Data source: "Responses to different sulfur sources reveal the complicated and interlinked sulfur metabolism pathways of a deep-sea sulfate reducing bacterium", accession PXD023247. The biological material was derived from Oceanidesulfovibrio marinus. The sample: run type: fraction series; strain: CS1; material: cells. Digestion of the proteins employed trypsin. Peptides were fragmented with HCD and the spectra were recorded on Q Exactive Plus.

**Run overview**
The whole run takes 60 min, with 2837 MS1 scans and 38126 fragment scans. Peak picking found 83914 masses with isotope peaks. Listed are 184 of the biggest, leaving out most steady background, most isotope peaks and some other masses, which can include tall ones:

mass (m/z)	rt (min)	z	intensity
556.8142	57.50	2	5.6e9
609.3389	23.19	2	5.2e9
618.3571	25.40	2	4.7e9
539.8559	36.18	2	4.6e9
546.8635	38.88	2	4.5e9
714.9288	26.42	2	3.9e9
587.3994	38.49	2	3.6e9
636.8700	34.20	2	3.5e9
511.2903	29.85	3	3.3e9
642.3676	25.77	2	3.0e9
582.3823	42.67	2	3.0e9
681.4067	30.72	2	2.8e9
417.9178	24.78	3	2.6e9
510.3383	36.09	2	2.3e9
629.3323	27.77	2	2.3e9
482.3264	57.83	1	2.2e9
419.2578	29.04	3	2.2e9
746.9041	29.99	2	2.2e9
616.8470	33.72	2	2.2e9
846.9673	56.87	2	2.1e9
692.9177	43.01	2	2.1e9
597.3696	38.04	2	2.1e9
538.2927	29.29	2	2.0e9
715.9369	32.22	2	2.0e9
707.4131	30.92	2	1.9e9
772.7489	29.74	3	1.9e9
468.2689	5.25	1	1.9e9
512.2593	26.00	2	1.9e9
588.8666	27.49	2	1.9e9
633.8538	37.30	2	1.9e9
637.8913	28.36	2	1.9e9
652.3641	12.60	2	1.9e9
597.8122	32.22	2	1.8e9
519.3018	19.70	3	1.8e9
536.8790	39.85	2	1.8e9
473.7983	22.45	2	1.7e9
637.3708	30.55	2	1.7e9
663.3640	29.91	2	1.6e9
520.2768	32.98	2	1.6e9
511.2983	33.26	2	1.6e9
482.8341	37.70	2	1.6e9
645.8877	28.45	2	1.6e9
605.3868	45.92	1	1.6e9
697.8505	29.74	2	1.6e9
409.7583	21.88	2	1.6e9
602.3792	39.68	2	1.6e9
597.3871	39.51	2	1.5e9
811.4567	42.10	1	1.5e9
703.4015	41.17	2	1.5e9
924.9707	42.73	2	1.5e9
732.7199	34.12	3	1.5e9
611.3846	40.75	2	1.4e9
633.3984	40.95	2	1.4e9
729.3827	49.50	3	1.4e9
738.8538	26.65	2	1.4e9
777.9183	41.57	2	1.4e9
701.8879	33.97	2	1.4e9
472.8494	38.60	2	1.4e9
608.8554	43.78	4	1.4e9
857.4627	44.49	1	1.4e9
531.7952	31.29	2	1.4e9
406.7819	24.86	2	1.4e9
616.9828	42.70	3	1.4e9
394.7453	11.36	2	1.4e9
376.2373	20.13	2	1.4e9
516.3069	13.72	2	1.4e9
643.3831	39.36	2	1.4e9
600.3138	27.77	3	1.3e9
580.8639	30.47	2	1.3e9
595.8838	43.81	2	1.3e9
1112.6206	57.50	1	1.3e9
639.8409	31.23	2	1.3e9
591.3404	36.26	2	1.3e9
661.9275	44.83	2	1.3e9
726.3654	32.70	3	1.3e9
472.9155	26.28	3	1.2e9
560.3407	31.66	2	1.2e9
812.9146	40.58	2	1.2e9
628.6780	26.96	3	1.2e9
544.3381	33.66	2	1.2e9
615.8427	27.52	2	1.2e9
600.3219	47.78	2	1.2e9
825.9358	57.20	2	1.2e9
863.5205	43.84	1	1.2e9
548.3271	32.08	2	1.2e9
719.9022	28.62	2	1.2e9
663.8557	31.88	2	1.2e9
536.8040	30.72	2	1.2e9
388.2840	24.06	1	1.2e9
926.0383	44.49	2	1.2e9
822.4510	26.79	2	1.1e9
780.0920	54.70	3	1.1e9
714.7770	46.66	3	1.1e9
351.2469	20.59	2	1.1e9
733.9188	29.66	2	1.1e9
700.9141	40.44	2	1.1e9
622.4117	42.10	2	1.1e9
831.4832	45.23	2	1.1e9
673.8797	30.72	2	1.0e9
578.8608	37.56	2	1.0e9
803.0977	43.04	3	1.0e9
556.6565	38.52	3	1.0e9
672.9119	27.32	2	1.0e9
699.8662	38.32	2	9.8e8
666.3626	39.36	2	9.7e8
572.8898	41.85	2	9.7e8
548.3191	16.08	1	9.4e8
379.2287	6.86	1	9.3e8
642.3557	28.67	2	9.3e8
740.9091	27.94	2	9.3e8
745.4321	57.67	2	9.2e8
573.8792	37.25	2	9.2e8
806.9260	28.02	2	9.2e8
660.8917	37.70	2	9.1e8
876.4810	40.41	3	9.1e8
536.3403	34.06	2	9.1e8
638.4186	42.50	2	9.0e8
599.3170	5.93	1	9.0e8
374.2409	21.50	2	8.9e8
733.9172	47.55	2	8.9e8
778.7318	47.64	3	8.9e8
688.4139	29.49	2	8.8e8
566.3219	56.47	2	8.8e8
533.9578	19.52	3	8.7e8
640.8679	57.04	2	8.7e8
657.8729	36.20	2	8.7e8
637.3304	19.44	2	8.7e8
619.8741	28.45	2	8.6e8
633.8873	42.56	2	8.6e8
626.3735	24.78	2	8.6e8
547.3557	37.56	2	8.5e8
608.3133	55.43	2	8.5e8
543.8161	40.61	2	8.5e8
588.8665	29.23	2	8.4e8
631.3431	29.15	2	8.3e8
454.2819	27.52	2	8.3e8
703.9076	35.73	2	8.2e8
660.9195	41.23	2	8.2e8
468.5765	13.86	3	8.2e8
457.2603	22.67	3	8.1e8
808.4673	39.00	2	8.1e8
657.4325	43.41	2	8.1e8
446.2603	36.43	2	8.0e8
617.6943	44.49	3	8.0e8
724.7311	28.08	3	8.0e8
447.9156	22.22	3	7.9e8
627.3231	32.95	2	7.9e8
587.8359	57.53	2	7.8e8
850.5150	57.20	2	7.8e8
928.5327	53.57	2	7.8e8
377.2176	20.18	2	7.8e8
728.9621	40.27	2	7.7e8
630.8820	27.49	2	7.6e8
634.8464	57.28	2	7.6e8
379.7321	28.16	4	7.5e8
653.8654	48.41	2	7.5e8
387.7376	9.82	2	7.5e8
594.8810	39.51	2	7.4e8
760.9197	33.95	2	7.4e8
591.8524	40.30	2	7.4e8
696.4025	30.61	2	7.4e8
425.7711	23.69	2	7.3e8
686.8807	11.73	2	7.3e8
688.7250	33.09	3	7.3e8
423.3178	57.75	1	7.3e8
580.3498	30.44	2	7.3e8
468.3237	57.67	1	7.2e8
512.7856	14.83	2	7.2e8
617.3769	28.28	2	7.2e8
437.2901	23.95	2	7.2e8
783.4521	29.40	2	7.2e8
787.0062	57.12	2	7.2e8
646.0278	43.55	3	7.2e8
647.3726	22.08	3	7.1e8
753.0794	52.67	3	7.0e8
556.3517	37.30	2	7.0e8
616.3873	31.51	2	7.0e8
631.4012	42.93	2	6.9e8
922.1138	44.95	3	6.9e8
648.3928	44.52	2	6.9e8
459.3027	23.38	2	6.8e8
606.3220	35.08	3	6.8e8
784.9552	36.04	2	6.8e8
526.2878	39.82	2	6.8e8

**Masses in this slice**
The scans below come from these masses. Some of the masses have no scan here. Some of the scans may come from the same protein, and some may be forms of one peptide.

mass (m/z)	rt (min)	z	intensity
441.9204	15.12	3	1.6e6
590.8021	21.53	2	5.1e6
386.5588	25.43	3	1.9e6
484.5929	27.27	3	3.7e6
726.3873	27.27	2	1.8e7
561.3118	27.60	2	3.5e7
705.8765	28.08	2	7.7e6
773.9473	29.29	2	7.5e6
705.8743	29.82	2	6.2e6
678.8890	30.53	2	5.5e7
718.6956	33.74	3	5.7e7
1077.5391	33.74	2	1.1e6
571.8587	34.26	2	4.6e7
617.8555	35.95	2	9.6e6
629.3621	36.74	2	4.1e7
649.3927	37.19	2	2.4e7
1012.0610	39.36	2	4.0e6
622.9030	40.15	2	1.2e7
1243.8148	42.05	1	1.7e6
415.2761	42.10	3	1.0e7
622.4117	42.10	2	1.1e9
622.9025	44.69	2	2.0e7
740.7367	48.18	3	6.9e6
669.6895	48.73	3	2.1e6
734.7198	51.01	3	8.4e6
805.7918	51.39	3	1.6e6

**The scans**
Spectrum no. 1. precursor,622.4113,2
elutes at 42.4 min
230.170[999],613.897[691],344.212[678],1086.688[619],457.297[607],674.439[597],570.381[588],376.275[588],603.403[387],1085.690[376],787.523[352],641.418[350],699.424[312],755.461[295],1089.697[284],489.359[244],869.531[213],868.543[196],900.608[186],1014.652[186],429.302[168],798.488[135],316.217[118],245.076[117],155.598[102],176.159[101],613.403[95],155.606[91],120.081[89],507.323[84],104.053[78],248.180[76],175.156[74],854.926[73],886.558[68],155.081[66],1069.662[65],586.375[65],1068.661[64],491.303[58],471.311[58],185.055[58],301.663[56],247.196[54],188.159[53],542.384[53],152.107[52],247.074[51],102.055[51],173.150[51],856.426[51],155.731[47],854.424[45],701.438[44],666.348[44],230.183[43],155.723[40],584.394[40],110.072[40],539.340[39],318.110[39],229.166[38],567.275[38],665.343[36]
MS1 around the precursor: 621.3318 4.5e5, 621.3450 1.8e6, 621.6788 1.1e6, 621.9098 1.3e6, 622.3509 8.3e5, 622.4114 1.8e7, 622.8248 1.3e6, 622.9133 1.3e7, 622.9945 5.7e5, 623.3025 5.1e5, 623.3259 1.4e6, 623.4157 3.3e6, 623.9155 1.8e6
Interpretation: (tmt)-NLLANLK(tmt) (very strong, 99%)
Annotation: 376.275 is y1; 489.359 is y2; 603.403 is y3; 674.439 is y4; 787.523 is y5; 900.608 is y6; 344.212 is b1; 457.297 is b2; 570.381 is b3; 641.418 is b4; 755.461 is b5; 868.543 is b6; 586.375 is y3-NH3; 316.217 is a1; 429.302 is a2; 542.384 is a3; 613.403 is p-H2O++; 613.897 is p-NH3++; 230.170 is intact tag

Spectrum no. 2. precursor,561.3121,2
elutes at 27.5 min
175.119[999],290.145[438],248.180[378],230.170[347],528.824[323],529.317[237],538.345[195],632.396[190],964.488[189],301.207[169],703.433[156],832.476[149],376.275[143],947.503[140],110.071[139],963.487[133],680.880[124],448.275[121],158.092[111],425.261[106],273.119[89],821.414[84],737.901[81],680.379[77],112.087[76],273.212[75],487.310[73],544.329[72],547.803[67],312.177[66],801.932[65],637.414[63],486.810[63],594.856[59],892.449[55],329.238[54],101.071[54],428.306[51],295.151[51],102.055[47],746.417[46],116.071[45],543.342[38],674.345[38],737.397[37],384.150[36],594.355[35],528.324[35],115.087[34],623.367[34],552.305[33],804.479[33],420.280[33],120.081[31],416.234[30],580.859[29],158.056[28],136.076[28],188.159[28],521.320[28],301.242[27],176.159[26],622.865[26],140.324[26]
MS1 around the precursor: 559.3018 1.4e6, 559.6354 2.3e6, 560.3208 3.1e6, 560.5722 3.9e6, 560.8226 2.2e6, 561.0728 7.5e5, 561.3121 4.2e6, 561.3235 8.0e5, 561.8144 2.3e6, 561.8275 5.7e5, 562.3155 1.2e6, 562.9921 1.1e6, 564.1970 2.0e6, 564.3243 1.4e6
Interpretation: (tmt)-AFLAAEDR (very strong, 99%)
Annotation: 175.119 is y1; 290.145 is y2; 674.345 is y6; 821.414 is y7; 301.207 is b1; 448.275 is b2; 632.396 is b4; 703.433 is b5; 832.476 is b6; 947.503 is b7; 158.092 is y1-NH3; 273.119 is y2-NH3; 273.212 is a1; 420.280 is a2; 804.479 is a6; 552.305 is p-H2O++; 102.055 is imm(E); 112.087 is imm(R-NH3); 120.081 is imm(F); 230.170 is intact tag

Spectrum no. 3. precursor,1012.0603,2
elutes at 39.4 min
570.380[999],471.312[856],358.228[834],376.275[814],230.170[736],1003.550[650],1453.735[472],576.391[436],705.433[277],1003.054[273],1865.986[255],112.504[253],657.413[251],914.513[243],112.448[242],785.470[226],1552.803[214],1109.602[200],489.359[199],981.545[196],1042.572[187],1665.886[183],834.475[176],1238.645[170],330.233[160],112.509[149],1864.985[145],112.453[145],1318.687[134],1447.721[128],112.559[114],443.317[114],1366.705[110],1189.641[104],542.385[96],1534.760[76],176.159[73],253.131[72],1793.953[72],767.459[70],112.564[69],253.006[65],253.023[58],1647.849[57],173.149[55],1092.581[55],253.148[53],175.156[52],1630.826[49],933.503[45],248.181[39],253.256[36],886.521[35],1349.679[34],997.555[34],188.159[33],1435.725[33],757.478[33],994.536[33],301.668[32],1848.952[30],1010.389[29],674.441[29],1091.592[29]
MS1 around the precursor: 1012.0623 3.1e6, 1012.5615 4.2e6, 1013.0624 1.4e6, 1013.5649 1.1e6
Interpretation: (tmt)-QLVSQEQFEESLK(tmt) (very strong, 99%)
Annotation: 376.275 is y1; 489.359 is y2; 576.391 is y3; 705.433 is y4; 834.475 is y5; 981.545 is y6; 1109.602 is y7; 1238.645 is y8; 1366.705 is y9; 1453.735 is y10; 1552.803 is y11; 1665.886 is y12; 358.228 is b1; 471.312 is b2; 570.380 is b3; 657.413 is b4; 785.470 is b5; 914.513 is b6; 1042.572 is b7; 1189.641 is b8; 1318.687 is b9; 1447.721 is b10; 1534.760 is b11; 1647.849 is b12; 1091.592 is y7-H2O; 1092.581 is y7-NH3; 1349.679 is y9-NH3; 1435.725 is y10-H2O; 767.459 is b5-H2O; 1630.826 is b12-NH3; 330.233 is a1; 443.317 is a2; 542.385 is a3; 757.478 is a5; 886.521 is a6; 1003.054 is p-H2O++; 1003.550 is p-NH3++; 230.170 is intact tag

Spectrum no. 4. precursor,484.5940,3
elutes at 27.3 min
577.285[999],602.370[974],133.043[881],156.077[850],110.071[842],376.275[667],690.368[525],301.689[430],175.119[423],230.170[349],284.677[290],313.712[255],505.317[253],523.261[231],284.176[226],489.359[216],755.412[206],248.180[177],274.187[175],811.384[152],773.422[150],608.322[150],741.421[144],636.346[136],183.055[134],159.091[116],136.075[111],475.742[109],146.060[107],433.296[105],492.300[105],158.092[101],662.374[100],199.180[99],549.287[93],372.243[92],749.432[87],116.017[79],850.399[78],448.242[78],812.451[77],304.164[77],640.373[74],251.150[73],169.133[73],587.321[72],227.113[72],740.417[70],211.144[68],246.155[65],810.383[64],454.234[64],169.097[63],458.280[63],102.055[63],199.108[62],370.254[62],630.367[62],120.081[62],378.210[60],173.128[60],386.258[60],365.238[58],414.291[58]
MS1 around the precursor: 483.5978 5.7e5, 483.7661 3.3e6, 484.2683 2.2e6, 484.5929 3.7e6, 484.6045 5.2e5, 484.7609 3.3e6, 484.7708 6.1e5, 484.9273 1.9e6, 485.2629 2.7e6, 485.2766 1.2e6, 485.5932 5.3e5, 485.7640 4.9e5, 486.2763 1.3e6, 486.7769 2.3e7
Interpretation: (tmt)-MSEIC(cam)PEK(tmt) (very strong, 99%)
Annotation: 376.275 is y1; 505.317 is y2; 602.370 is y3; 301.689 is y3++; 448.242 is b2; 577.285 is b3; 690.368 is b4; 850.399 is b5; 549.287 is a3; 662.374 is a4; 102.055 is imm(E); 133.043 is imm(C(cam)); 230.170 is intact tag

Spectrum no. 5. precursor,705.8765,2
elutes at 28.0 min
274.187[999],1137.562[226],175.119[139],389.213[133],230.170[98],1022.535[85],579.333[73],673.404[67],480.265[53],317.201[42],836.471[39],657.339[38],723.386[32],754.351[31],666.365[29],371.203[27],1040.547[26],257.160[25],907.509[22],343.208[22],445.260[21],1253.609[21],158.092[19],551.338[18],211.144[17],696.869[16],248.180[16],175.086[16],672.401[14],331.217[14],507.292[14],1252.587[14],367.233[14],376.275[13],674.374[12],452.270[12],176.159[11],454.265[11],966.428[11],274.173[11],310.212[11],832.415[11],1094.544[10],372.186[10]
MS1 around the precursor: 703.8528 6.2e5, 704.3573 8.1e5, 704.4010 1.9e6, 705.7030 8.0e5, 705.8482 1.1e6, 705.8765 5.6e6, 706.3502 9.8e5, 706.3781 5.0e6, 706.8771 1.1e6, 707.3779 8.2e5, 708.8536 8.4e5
Interpretation: (tmt)-SYVSGLADN(deam)VR (very strong, 99%)
Annotation: 175.119 is y1; 274.187 is y2; 389.213 is y3; 832.415 is y8; 1094.544 is y10; 317.201 is b1; 480.265 is b2; 579.333 is b3; 666.365 is b4; 723.386 is b5; 836.471 is b6; 907.509 is b7; 1022.535 is b8; 1137.562 is b9; 158.092 is y1-NH3; 257.160 is y2-NH3; 371.203 is y3-H2O; 372.186 is y3-NH3; 452.270 is a2; 551.338 is a3; 696.869 is p-H2O++; 230.170 is intact tag

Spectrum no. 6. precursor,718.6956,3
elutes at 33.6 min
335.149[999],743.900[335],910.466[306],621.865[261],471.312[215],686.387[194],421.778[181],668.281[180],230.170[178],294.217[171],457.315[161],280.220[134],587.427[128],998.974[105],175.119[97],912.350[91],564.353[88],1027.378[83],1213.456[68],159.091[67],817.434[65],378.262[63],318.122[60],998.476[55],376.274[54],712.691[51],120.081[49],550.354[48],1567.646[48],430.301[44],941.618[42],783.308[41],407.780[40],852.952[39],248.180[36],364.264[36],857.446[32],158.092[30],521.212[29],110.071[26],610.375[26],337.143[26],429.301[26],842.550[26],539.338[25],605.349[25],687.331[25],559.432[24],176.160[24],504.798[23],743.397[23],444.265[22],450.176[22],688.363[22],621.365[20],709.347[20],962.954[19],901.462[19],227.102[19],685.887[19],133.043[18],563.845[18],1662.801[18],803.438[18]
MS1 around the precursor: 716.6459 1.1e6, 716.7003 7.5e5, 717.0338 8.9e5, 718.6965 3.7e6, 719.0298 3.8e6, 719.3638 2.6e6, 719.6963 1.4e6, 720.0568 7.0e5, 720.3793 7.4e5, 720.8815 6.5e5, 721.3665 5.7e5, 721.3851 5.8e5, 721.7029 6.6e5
Interpretation: (tmt)-K(tmt)PASVWDEDFADC(cam)R (very strong, 99%)
Annotation: 175.119 is y1; 335.149 is y2; 450.176 is y3; 521.212 is y4; 668.281 is y5; 783.308 is y6; 912.350 is y7; 1027.378 is y8; 1213.456 is y9; 1567.646 is y13; 587.427 is b1; 294.217 is b1++; 378.262 is b3++; 842.550 is b4; 421.778 is b4++; 941.618 is b5; 471.312 is b5++; 564.353 is b6++; 621.865 is b7++; 686.387 is b8++; 743.900 is b9++; 817.434 is b10++; 852.952 is b11++; 910.466 is b12++; 158.092 is y1-NH3; 318.122 is y2-NH3; 901.462 is b12-H2O++; 559.432 is a1; 712.691 is p-H2O+++; 120.081 is imm(F); 133.043 is imm(C(cam)); 159.091 is imm(W); 230.170 is intact tag

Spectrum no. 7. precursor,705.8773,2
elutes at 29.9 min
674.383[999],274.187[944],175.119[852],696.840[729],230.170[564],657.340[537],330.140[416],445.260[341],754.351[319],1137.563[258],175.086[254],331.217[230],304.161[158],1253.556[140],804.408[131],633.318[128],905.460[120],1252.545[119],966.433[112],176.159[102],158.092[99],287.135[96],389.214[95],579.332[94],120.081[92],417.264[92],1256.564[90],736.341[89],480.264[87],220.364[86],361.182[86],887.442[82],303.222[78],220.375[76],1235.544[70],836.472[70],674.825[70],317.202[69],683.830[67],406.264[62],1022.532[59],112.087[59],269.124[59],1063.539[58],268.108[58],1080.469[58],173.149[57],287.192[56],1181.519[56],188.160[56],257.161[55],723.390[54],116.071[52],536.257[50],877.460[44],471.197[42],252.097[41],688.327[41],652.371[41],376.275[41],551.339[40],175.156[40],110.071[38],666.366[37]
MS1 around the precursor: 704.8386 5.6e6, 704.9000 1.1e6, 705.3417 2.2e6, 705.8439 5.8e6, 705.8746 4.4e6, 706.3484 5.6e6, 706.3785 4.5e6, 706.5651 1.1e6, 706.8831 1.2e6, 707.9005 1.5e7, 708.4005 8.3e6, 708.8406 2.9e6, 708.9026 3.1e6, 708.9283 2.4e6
Same precursor as scan 5, but 2 min later. The peaks in common include that scan's b4, b5, b6, b8, b9, y1, y2 and y3.
Interpretation: (tmt)-SYVSGLADN(deam)VR (very strong, 99%)
Annotation: 175.119 is y1; 274.187 is y2; 389.214 is y3; 317.202 is b1; 480.264 is b2; 579.332 is b3; 666.366 is b4; 723.390 is b5; 836.472 is b6; 1022.532 is b8; 1137.563 is b9; 158.092 is y1-NH3; 257.161 is y2-NH3; 551.339 is a3; 112.087 is imm(R-NH3); 230.170 is intact tag

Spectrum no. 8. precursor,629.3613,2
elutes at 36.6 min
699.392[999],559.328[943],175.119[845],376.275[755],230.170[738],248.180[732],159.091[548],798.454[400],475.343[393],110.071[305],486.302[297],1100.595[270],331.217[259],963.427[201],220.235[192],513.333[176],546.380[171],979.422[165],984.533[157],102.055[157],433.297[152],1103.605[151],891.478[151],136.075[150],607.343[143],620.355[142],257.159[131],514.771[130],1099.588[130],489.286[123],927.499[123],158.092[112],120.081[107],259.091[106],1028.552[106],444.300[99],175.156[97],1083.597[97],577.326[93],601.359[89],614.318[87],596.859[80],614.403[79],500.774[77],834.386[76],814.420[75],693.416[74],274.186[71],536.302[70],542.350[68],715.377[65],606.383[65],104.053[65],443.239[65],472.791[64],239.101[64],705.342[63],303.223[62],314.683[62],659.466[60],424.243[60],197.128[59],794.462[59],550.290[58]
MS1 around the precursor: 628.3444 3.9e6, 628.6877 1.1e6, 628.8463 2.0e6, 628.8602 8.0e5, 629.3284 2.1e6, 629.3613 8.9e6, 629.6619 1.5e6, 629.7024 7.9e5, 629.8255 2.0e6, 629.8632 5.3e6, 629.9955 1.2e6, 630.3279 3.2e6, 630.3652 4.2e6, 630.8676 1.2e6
Interpretation: (tmt)-TLDAPAWVR (very strong, 99%)
Annotation: 175.119 is y1; 274.186 is y2; 314.683 is y5++; 699.392 is y6; 814.420 is y7; 927.499 is y8; 331.217 is b1; 444.300 is b2; 559.328 is b3; 798.454 is b6; 984.533 is b7; 1083.597 is b8; 158.092 is y1-NH3; 257.159 is y2-NH3; 443.239 is y3-NH3; 303.223 is a1; 620.355 is p-H2O++; 159.091 is imm(W); 230.170 is intact tag
Likely interfering peptide: (tmt)-NM(ox)TEEEITSMVK(tmt)/3 at m/z 629.33, with 376.275 is y1; 475.343 is y2; 606.383 is y3; 693.416 is y4; 794.462 is y5; 979.422 is b6

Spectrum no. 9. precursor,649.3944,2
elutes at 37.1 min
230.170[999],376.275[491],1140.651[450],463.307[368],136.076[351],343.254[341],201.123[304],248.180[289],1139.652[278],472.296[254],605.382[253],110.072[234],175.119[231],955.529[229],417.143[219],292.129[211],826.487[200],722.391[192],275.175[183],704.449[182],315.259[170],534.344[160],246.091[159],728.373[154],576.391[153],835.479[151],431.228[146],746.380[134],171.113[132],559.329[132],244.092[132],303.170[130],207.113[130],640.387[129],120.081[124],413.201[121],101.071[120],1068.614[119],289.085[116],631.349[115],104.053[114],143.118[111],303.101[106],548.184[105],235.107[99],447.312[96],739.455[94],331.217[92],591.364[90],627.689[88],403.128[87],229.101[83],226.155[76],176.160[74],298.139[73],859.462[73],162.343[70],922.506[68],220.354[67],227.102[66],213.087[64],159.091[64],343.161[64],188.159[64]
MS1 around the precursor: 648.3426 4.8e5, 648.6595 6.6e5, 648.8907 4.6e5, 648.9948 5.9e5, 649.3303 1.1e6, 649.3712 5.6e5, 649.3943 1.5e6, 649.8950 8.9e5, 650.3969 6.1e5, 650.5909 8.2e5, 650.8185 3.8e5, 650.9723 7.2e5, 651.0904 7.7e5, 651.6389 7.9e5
Interpretation: (tmt)-LESYLSK(tmt) (very strong, 99%)
Annotation: 376.275 is y1; 463.307 is y2; 576.391 is y3; 739.455 is y4; 826.487 is y5; 955.529 is y6; 343.254 is b1; 472.296 is b2; 559.329 is b3; 722.391 is b4; 835.479 is b5; 922.506 is b6; 315.259 is a1; 640.387 is p-H2O++; 136.076 is imm(Y); 230.170 is intact tag

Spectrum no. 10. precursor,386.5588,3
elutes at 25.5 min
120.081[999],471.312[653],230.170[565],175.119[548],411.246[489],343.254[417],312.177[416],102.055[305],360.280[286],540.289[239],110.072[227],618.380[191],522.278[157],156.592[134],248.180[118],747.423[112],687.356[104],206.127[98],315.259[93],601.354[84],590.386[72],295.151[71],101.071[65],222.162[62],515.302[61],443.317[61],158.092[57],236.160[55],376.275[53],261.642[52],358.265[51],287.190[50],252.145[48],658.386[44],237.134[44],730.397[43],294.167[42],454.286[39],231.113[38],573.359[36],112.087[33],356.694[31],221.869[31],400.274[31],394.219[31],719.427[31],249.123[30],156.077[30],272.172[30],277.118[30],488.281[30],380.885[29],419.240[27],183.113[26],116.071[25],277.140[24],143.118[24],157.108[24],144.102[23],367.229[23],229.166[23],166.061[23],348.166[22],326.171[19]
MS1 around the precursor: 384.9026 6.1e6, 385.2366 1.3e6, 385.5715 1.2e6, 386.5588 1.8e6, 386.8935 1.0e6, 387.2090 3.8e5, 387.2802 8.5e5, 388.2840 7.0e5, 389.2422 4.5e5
Interpretation: (tmt)-LQFEVHR (very strong, 99%)
Annotation: 175.119 is y1; 312.177 is y2; 156.592 is y2++; 411.246 is y3; 206.127 is y3++; 540.289 is y4; 687.356 is y5; 343.254 is b1; 471.312 is b2; 618.380 is b3; 747.423 is b4; 157.108 is y1-H2O; 158.092 is y1-NH3; 294.167 is y2-H2O; 295.151 is y2-NH3; 394.219 is y3-NH3; 522.278 is y4-H2O; 261.642 is y4-H2O++; 454.286 is b2-NH3; 601.354 is b3-NH3; 730.397 is b4-NH3; 315.259 is a1; 443.317 is a2; 590.386 is a3; 719.427 is a4; 380.885 is p-NH3+++; 237.134 is internal-VH; 249.123 is internal-FE-CO; 277.118 is internal-FE; 101.071 is imm(Q); 102.055 is imm(E); 110.072 is imm(H); 112.087 is imm(R-NH3); 120.081 is imm(F); 230.170 is intact tag

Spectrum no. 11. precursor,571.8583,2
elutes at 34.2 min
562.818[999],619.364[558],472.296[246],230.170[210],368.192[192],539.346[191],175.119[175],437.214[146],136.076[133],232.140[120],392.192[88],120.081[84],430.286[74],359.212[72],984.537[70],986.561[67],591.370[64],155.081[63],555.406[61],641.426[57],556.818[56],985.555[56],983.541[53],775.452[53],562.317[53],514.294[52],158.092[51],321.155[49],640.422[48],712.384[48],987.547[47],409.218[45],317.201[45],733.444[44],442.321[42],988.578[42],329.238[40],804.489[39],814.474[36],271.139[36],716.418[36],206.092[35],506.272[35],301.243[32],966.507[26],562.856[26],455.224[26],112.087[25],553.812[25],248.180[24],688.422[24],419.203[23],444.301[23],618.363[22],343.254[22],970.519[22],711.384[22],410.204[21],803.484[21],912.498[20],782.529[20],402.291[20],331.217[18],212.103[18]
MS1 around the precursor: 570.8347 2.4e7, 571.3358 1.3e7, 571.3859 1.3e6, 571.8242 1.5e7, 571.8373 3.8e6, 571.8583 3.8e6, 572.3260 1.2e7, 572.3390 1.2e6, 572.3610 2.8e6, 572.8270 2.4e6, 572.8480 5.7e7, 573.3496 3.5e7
Interpretation: (tmt)-VLIINEGR (strong, 90%)
Annotation: 175.119 is y1; 232.140 is y2; 814.474 is y7; 329.238 is b1; 442.321 is b2; 555.406 is b3; 782.529 is b5; 158.092 is y1-NH3; 301.243 is a1; 562.856 is p-H2O++; 112.087 is imm(R-NH3); 230.170 is intact tag

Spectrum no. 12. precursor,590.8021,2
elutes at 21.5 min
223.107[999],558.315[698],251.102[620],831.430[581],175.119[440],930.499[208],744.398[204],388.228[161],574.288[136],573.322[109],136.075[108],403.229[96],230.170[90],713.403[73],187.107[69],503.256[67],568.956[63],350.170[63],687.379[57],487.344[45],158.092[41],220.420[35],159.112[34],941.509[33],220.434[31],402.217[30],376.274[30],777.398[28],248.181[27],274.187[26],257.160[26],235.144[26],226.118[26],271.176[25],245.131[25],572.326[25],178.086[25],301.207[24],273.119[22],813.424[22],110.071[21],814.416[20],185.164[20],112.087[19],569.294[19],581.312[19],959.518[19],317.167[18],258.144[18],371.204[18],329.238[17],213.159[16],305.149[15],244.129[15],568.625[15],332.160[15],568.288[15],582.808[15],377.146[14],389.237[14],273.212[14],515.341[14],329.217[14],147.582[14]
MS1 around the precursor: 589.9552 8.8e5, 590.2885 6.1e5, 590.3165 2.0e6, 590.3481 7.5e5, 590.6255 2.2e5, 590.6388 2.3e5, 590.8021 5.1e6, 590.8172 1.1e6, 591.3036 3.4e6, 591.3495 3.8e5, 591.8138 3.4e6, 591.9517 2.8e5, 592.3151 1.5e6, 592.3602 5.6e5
Interpretation: SYVSGLADNVR (very strong, 99%)
Annotation: 175.119 is y1; 274.187 is y2; 388.228 is y3; 503.256 is y4; 574.288 is y5; 687.379 is y6; 744.398 is y7; 831.430 is y8; 930.499 is y9; 251.102 is b2; 350.170 is b3; 158.092 is y1-NH3; 257.160 is y2-NH3; 371.204 is y3-NH3; 813.424 is y8-H2O; 332.160 is b3-H2O; 223.107 is a2; 159.112 is internal-VS-CO; 187.107 is internal-VS; 226.118 is internal-VSG-H2O; 244.129 is internal-VSG; 258.144 is internal-SGL; 112.087 is imm(R-NH3); 136.075 is imm(Y)

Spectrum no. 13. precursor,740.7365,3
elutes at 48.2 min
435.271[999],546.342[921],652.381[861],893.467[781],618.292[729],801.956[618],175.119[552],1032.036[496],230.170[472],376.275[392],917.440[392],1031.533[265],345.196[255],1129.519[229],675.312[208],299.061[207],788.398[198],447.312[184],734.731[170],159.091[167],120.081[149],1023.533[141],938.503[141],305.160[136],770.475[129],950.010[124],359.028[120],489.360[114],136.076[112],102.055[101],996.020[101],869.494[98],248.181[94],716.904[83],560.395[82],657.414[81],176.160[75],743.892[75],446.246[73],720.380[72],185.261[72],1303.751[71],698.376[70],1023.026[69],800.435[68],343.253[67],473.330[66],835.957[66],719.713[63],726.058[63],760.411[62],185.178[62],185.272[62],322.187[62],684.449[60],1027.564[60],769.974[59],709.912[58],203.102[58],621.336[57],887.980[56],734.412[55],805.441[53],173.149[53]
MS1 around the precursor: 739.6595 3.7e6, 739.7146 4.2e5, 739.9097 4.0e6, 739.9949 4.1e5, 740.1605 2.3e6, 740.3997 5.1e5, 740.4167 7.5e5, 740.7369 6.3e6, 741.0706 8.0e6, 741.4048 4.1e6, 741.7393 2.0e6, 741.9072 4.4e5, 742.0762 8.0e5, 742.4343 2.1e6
Interpretation: (tmt)-DTGDGIEPDK(tmt)LADIFR (very strong, 99%)
Annotation: 175.119 is y1; 322.187 is y2; 435.271 is y3; 621.336 is y5; 734.412 is y6; 546.342 is y7++; 1303.751 is y9; 652.381 is y9++; 716.904 is y10++; 801.956 is y12++; 887.980 is y14++; 938.503 is y15++; 345.196 is b1; 446.246 is b2; 618.292 is b4; 675.312 is b5; 788.398 is b6; 917.440 is b7; 1129.519 is b9; 743.892 is b10++; 800.435 is b11++; 835.957 is b12++; 893.467 is b13++; 950.010 is b14++; 1023.533 is b15++; 305.160 is y2-NH3; 734.731 is p-H2O+++; 657.414 is internal-DK(tmt)LA; 869.494 is internal-PDK(tmt)LAD; 102.055 is imm(E); 120.081 is imm(F); 230.170 is intact tag

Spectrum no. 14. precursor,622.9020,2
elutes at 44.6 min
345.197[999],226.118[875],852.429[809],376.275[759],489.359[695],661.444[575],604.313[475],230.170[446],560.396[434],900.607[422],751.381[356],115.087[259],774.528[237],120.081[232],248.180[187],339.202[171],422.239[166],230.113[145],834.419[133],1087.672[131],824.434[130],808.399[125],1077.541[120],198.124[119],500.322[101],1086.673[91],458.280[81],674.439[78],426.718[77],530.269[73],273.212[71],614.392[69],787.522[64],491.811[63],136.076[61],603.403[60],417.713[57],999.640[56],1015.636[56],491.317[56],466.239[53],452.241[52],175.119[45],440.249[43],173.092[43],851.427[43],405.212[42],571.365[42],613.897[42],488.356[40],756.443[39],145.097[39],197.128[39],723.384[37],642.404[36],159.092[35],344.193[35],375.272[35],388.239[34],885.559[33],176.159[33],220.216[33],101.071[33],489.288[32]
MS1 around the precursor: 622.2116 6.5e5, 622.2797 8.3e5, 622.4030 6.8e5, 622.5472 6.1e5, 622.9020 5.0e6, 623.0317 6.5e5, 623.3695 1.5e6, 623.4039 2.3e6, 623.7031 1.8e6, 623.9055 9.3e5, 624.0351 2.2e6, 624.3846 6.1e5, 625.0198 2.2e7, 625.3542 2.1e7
Relative to scan 1, the neutral mass is about 0.98 Da heavier. Shared peaks include scan 1's y1, y2, y3, y4, y5 and y6. Moved by the same mass: that scan's b1 to 345.197, b2 to 458.280, b3 to 571.365, b4 to 642.404, b5 to 756.443.
Interpretation: (tmt)-N(deam)LLANLK(tmt) (very strong, 99%)
Annotation: 376.275 is y1; 489.359 is y2; 603.403 is y3; 674.439 is y4; 787.522 is y5; 900.607 is y6; 345.197 is b1; 458.280 is b2; 571.365 is b3; 642.404 is b4; 756.443 is b5; 613.897 is p-H2O++; 614.392 is p-NH3++; 230.170 is intact tag

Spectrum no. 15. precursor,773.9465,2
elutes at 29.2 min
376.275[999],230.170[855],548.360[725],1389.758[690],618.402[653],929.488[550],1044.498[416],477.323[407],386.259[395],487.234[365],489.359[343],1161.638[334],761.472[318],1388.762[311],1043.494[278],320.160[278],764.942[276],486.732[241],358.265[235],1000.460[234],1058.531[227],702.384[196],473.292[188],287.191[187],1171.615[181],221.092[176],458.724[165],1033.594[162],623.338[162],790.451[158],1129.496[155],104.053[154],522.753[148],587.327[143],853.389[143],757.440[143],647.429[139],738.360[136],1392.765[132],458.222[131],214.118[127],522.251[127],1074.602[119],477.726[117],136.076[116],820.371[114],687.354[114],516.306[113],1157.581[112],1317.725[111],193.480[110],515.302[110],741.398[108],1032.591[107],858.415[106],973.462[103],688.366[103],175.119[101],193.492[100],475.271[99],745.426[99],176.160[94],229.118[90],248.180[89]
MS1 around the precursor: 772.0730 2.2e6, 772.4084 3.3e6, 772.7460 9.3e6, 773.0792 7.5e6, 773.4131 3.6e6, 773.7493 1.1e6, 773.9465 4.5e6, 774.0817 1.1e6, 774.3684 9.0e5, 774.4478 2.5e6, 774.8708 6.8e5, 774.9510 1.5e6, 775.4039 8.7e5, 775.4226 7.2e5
Interpretation: (tmt)-GVSGGGLGDEIK(tmt) (very strong, 99%)
Annotation: 376.275 is y1; 489.359 is y2; 618.402 is y3; 790.451 is y5; 1074.602 is y9; 1161.638 is y10; 287.191 is b1; 386.259 is b2; 473.292 is b3; 757.440 is b7; 929.488 is b9; 1058.531 is b10; 1171.615 is b11; 358.265 is a2; 764.942 is p-H2O++; 230.170 is intact tag
Likely interfering peptide: (tmt)-STGPGGGDGGALGADGVNVATK(tmt)/3 at m/z 772.75, with 475.271 is b3; 477.323 is y2; 548.360 is y3; 647.429 is y4; 761.472 is y5; 858.415 is b8; 1032.591 is y8; 1043.494 is b11

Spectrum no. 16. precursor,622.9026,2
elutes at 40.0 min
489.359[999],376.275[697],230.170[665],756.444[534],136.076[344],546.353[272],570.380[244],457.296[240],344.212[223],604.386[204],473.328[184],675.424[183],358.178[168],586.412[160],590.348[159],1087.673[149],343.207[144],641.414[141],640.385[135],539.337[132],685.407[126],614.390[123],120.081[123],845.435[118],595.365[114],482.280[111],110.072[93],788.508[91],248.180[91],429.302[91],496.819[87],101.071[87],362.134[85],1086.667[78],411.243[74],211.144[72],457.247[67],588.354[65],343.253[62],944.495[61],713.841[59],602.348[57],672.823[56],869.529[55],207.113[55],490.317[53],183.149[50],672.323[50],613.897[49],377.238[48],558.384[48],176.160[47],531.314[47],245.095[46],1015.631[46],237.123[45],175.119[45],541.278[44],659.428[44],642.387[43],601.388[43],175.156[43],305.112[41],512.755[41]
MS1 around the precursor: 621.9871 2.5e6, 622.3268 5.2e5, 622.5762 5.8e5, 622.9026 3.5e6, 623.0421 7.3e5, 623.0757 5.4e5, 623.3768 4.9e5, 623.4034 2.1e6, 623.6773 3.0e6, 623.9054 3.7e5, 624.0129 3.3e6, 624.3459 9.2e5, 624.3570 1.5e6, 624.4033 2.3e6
Same precursor as scan 14, but 5 min earlier. A modification may sit on another residue here, which would move the fragments between the two sites. The peaks in common include scan 14's b5, y1 and y2.
Interpretation: (tmt)-NLLAN(deam)LK(tmt) (very strong, 99%)
Annotation: 376.275 is y1; 489.359 is y2; 604.386 is y3; 675.424 is y4; 788.508 is y5; 344.212 is b1; 457.296 is b2; 570.380 is b3; 641.414 is b4; 756.444 is b5; 869.529 is b6; 429.302 is a2; 613.897 is p-H2O++; 614.390 is p-NH3++; 230.170 is intact tag

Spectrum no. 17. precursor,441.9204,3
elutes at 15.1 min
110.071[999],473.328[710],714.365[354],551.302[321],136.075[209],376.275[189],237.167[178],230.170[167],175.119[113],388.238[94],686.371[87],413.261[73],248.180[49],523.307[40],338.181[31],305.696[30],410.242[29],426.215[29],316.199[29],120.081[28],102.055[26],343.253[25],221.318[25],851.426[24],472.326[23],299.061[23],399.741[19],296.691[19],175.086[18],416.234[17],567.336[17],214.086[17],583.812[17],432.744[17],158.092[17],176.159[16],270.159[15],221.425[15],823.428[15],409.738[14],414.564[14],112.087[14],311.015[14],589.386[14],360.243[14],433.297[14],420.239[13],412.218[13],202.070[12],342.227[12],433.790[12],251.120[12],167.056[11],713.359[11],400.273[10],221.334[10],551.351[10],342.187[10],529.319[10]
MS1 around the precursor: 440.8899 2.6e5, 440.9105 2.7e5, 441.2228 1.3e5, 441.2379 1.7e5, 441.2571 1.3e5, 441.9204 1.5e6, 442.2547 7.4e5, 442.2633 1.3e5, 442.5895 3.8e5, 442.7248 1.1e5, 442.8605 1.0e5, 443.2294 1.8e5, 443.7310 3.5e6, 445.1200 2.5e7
Interpretation: (tmt)-SAYYHPK(tmt) (strong, 95%)
Annotation: 376.275 is y1; 473.328 is y2; 237.167 is y2++; 305.696 is y3++; 388.238 is b2; 551.302 is b3; 714.365 is b4; 851.426 is b5; 426.215 is b5++; 360.243 is a2; 523.307 is a3; 686.371 is a4; 823.428 is a5; 110.071 is imm(H); 136.075 is imm(Y); 230.170 is intact tag

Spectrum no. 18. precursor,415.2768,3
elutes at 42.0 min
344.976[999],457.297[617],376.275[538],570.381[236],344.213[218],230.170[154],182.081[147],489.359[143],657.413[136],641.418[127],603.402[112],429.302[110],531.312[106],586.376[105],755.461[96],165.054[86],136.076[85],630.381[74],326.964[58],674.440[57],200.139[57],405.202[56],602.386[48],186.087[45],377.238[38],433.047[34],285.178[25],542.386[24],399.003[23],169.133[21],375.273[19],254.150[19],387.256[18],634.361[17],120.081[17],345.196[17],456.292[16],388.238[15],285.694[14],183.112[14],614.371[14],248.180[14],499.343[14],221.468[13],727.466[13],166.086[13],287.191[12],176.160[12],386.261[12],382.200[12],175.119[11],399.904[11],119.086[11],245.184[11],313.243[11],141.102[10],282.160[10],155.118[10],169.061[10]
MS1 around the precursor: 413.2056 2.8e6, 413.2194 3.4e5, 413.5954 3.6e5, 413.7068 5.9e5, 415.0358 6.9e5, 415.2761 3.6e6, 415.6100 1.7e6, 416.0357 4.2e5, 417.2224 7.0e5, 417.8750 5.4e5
Same neutral mass as scan 1, in a different charge state and at about the same time. Shared peaks include scan 1's b2, b3, b4, b5, y1, y2, y3 and y4.
Interpretation: (tmt)-NLLANLK(tmt) (very strong, 99%)
Annotation: 376.275 is y1; 489.359 is y2; 245.184 is y2++; 603.402 is y3; 674.440 is y4; 344.213 is b1; 457.297 is b2; 570.381 is b3; 641.418 is b4; 755.461 is b5; 586.376 is y3-NH3; 657.413 is y4-NH3; 429.302 is a2; 542.386 is a3; 727.466 is a5; 186.087 is internal-AN; 230.170 is intact tag

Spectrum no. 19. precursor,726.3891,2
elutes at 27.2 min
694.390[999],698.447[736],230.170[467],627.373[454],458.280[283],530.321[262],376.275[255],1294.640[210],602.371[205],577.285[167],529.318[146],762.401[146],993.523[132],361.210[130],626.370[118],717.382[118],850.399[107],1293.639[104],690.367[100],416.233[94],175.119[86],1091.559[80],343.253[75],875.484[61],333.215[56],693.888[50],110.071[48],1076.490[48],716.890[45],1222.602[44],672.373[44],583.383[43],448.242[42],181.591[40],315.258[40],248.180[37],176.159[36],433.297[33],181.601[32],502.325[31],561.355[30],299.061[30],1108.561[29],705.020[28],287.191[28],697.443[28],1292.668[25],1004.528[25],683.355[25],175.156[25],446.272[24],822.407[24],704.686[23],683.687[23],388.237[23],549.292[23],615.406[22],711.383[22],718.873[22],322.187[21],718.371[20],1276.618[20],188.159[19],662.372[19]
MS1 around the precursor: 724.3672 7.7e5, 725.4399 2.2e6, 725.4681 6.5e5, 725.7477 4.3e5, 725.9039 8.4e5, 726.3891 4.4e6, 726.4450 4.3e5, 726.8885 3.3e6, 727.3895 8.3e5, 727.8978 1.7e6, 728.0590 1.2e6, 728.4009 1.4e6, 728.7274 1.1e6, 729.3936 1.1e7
Same neutral mass as scan 4, at another charge and at about the same time. Shared peaks include scan 4's b2, b3, b4, b5, y1 and y3.
Interpretation: (tmt)-MSEIC(cam)PEK(tmt) (very strong, 99%)
Annotation: 376.275 is y1; 602.371 is y3; 762.401 is y4; 875.484 is y5; 1004.528 is y6; 1091.559 is y7; 361.210 is b1; 448.242 is b2; 577.285 is b3; 690.367 is b4; 850.399 is b5; 1076.490 is b7; 333.215 is a1; 549.292 is a3; 662.372 is a4; 822.407 is a5; 717.382 is p-H2O++; 230.170 is intact tag

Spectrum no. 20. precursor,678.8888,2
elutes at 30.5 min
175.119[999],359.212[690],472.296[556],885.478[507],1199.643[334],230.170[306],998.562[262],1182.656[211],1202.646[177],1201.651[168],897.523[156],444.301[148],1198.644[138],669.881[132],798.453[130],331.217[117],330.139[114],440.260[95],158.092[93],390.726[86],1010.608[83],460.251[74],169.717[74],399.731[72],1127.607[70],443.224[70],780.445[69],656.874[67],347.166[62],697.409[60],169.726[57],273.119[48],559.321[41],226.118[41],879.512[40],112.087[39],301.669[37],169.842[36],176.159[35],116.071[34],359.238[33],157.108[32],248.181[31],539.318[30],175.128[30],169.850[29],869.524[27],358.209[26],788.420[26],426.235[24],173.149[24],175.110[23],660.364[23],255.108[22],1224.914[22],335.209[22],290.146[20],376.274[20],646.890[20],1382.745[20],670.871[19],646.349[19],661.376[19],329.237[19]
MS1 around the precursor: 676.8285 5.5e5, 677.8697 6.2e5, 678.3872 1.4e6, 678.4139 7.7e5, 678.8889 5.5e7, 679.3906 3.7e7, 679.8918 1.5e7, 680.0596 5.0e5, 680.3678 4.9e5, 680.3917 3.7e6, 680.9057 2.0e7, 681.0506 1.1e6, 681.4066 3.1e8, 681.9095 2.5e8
Interpretation: (tmt)-ELPQTVIGDR (very strong, 99%)
Annotation: 175.119 is y1; 290.146 is y2; 347.166 is y3; 460.251 is y4; 559.321 is y5; 660.364 is y6; 788.420 is y7; 885.478 is y8; 998.562 is y9; 359.212 is b1; 472.296 is b2; 697.409 is b4; 798.453 is b5; 897.523 is b6; 1010.608 is b7; 1182.656 is b9; 157.108 is y1-H2O; 158.092 is y1-NH3; 273.119 is y2-NH3; 330.139 is y3-NH3; 443.224 is y4-NH3; 780.445 is b5-H2O; 879.512 is b6-H2O; 331.217 is a1; 444.301 is a2; 869.524 is a6; 669.881 is p-H2O++; 226.118 is internal-PQ; 426.235 is internal-PQTV; 539.318 is internal-PQTVI; 112.087 is imm(R-NH3); 230.170 is intact tag

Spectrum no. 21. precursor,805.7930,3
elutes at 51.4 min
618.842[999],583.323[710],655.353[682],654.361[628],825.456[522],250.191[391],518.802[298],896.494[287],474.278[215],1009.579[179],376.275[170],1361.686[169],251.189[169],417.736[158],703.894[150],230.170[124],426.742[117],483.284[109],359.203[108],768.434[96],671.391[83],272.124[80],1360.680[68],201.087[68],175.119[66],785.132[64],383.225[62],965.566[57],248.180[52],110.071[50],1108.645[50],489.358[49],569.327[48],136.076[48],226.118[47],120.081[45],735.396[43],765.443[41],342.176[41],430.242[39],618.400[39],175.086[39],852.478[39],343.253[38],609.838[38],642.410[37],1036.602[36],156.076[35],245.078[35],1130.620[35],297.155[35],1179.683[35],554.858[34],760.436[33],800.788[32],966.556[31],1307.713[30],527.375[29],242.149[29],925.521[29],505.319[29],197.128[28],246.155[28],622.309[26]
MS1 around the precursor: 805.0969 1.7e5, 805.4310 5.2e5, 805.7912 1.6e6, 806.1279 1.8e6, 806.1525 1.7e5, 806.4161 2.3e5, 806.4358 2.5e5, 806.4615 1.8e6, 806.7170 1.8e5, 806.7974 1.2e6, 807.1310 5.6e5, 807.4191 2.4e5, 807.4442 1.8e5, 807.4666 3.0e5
Interpretation: (tmt)-HVGELSLAEAAVLAGLPQAPSR (very strong, 99%)
Annotation: 175.119 is y1; 359.203 is y3; 430.242 is y4; 655.353 is y6; 768.434 is y7; 825.456 is y8; 896.494 is y9; 1009.579 is y10; 1108.645 is y11; 1179.683 is y12; 765.443 is b5; 383.225 is b5++; 852.478 is b6; 426.742 is b6++; 965.566 is b7; 483.284 is b7++; 1036.602 is b8; 518.802 is b8++; 583.323 is b9++; 618.842 is b10++; 1307.713 is b11; 654.361 is b11++; 703.894 is b12++; 760.436 is b13++; 342.176 is y3-NH3; 417.736 is b6-H2O++; 474.278 is b7-H2O++; 609.838 is b10-H2O++; 201.087 is internal-AE; 226.118 is internal-PQ; 242.149 is internal-AAV; 272.124 is internal-AEA; 297.155 is internal-PQA; 110.071 is imm(H); 230.170 is intact tag

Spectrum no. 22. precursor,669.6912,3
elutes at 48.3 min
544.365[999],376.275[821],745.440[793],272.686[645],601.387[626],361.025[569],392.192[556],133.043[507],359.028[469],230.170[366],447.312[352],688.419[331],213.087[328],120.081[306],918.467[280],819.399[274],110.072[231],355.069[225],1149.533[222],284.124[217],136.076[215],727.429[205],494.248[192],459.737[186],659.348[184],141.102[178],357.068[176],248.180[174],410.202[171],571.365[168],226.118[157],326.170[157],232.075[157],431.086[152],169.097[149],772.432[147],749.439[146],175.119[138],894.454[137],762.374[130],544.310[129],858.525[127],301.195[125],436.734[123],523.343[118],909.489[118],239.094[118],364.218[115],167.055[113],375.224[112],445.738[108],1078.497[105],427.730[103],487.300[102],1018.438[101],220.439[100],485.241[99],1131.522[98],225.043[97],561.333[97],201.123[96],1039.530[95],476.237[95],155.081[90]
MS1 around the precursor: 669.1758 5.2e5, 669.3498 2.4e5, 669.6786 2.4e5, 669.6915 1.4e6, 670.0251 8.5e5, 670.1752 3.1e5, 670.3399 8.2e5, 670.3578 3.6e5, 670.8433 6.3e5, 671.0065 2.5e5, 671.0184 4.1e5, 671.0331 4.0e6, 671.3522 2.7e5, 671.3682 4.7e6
Interpretation: no peptide assigned

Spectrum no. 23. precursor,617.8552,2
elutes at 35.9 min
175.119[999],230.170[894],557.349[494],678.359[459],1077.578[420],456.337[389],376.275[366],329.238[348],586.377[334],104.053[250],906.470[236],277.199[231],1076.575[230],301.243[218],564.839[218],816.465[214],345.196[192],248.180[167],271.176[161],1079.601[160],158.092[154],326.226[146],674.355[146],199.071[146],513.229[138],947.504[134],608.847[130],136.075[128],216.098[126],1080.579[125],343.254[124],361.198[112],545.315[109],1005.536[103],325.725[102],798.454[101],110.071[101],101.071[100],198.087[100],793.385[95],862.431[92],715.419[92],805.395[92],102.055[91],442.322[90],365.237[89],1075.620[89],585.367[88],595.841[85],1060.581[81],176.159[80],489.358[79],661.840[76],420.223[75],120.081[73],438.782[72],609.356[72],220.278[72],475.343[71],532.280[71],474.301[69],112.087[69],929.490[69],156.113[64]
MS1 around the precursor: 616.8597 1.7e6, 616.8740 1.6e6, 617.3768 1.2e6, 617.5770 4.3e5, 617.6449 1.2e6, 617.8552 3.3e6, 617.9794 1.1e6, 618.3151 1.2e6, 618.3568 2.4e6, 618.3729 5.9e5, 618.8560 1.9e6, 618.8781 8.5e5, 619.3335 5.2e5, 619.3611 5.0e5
Interpretation: (tmt)-VLDSATMLR (very strong, 99%)
Annotation: 175.119 is y1; 678.359 is y6; 793.385 is y7; 906.470 is y8; 329.238 is b1; 442.322 is b2; 557.349 is b3; 715.419 is b5; 816.465 is b6; 947.504 is b7; 1060.581 is b8; 158.092 is y1-NH3; 271.176 is y2-NH3; 798.454 is b6-H2O; 929.490 is b7-H2O; 301.243 is a1; 608.847 is p-H2O++; 104.053 is imm(M); 112.087 is imm(R-NH3); 230.170 is intact tag

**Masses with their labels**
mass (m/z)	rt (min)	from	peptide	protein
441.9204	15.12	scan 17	(tmt)-SAYYHPK(tmt)	SPOR domain-containing protein (A0A6P1ZKP9)
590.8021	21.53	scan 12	SYVSGLADNVR	yajC
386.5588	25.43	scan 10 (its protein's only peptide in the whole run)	(tmt)-LQFEVHR	AlgX/AlgJ SGNH hydrolase-like domain-containing protein (A0ABX6NM70) (rests on one peptide)
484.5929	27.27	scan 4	(tmt)-MSEIC(cam)PEK(tmt)	Rhodanese domain-containing protein (A0A6P1ZHS7)
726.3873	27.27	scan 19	(tmt)-MSEIC(cam)PEK(tmt)	Rhodanese domain-containing protein (A0A6P1ZHS7)
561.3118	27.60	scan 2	(tmt)-AFLAAEDR	Penicillin-binding protein 1A (A0A6P1ZC20)
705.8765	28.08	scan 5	(tmt)-SYVSGLADN(deam)VR	yajC
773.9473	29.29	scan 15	(tmt)-GVSGGGLGDEIK(tmt)	SPOR domain-containing protein (A0A6P1ZKP9)
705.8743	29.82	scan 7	(tmt)-SYVSGLADN(deam)VR	yajC
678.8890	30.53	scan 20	(tmt)-ELPQTVIGDR	histidine kinase (A0A6P1ZDN6)
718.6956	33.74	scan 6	(tmt)-K(tmt)PASVWDEDFADC(cam)R	SPOR domain-containing protein (A0A6P1ZKP9)
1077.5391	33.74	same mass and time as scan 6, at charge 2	(tmt)-K(tmt)PASVWDEDFADC(cam)R	SPOR domain-containing protein (A0A6P1ZKP9)
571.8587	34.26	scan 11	(tmt)-VLIINEGR	ABC transporter ATP-binding protein (A0ABX6NIG4)
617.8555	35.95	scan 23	(tmt)-VLDSATMLR	Rhodanese domain-containing protein (A0A6P1ZHS7)
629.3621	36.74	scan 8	(tmt)-TLDAPAWVR	ABC transporter ATP-binding protein (A0ABX6NIG4)
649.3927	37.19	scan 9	(tmt)-LESYLSK(tmt)	Penicillin-binding protein 1A (A0A6P1ZC20)
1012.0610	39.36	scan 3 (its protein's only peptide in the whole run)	(tmt)-QLVSQEQFEESLK(tmt)	Histidine kinase (A0A6P1ZKP8) (rests on one peptide)
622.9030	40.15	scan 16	(tmt)-NLLAN(deam)LK(tmt)	yajC
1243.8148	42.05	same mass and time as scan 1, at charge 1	(tmt)-NLLANLK(tmt)	yajC
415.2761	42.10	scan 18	(tmt)-NLLANLK(tmt)	yajC
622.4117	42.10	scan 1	(tmt)-NLLANLK(tmt)	yajC
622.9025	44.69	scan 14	(tmt)-N(deam)LLANLK(tmt)	yajC
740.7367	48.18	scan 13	(tmt)-DTGDGIEPDK(tmt)LADIFR	histidine kinase (A0A6P1ZDN6)
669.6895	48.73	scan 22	not assigned	-
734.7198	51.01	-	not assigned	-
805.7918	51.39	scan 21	(tmt)-HVGELSLAEAAVLAGLPQAPSR	Penicillin-binding protein 1A (A0A6P1ZC20)

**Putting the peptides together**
- Scans 1, 5, 7, 12, 14, 16 and 18: 2 peptides of Sec translocon accessory complex subunit YajC (yajC, A0A6P1ZHS1). These scans cover residues 55-61 and 99-109 of its 122 residues.
- Scans 2, 9 and 21: 3 peptides of Penicillin-binding protein 1A (DQK91_19885, A0A6P1ZC20). These scans cover residues 83-90, 152-158 and 189-210 of its 809 residues.
- Scans 4, 19 and 23: 2 peptides of Rhodanese domain-containing protein (DQK91_09835, A0A6P1ZHS7). These scans cover residues 57-64 and 219-227 of its 316 residues.
- Scans 6, 15 and 17: 3 peptides of SPOR domain-containing protein (DQK91_03100, A0A6P1ZKP9). These scans cover residues 25-45 and 57-68 of its 177 residues.
- Scans 8 and 11: 2 peptides of ABC transporter ATP-binding protein (E8L03_16250, A0ABX6NIG4). These scans cover residues 199-206 and 243-251 of its 330 residues.
- Scans 13 and 20: 2 peptides of histidine kinase (DQK91_14385, A0A6P1ZDN6). These scans cover residues 261-270 and 330-345 of its 403 residues.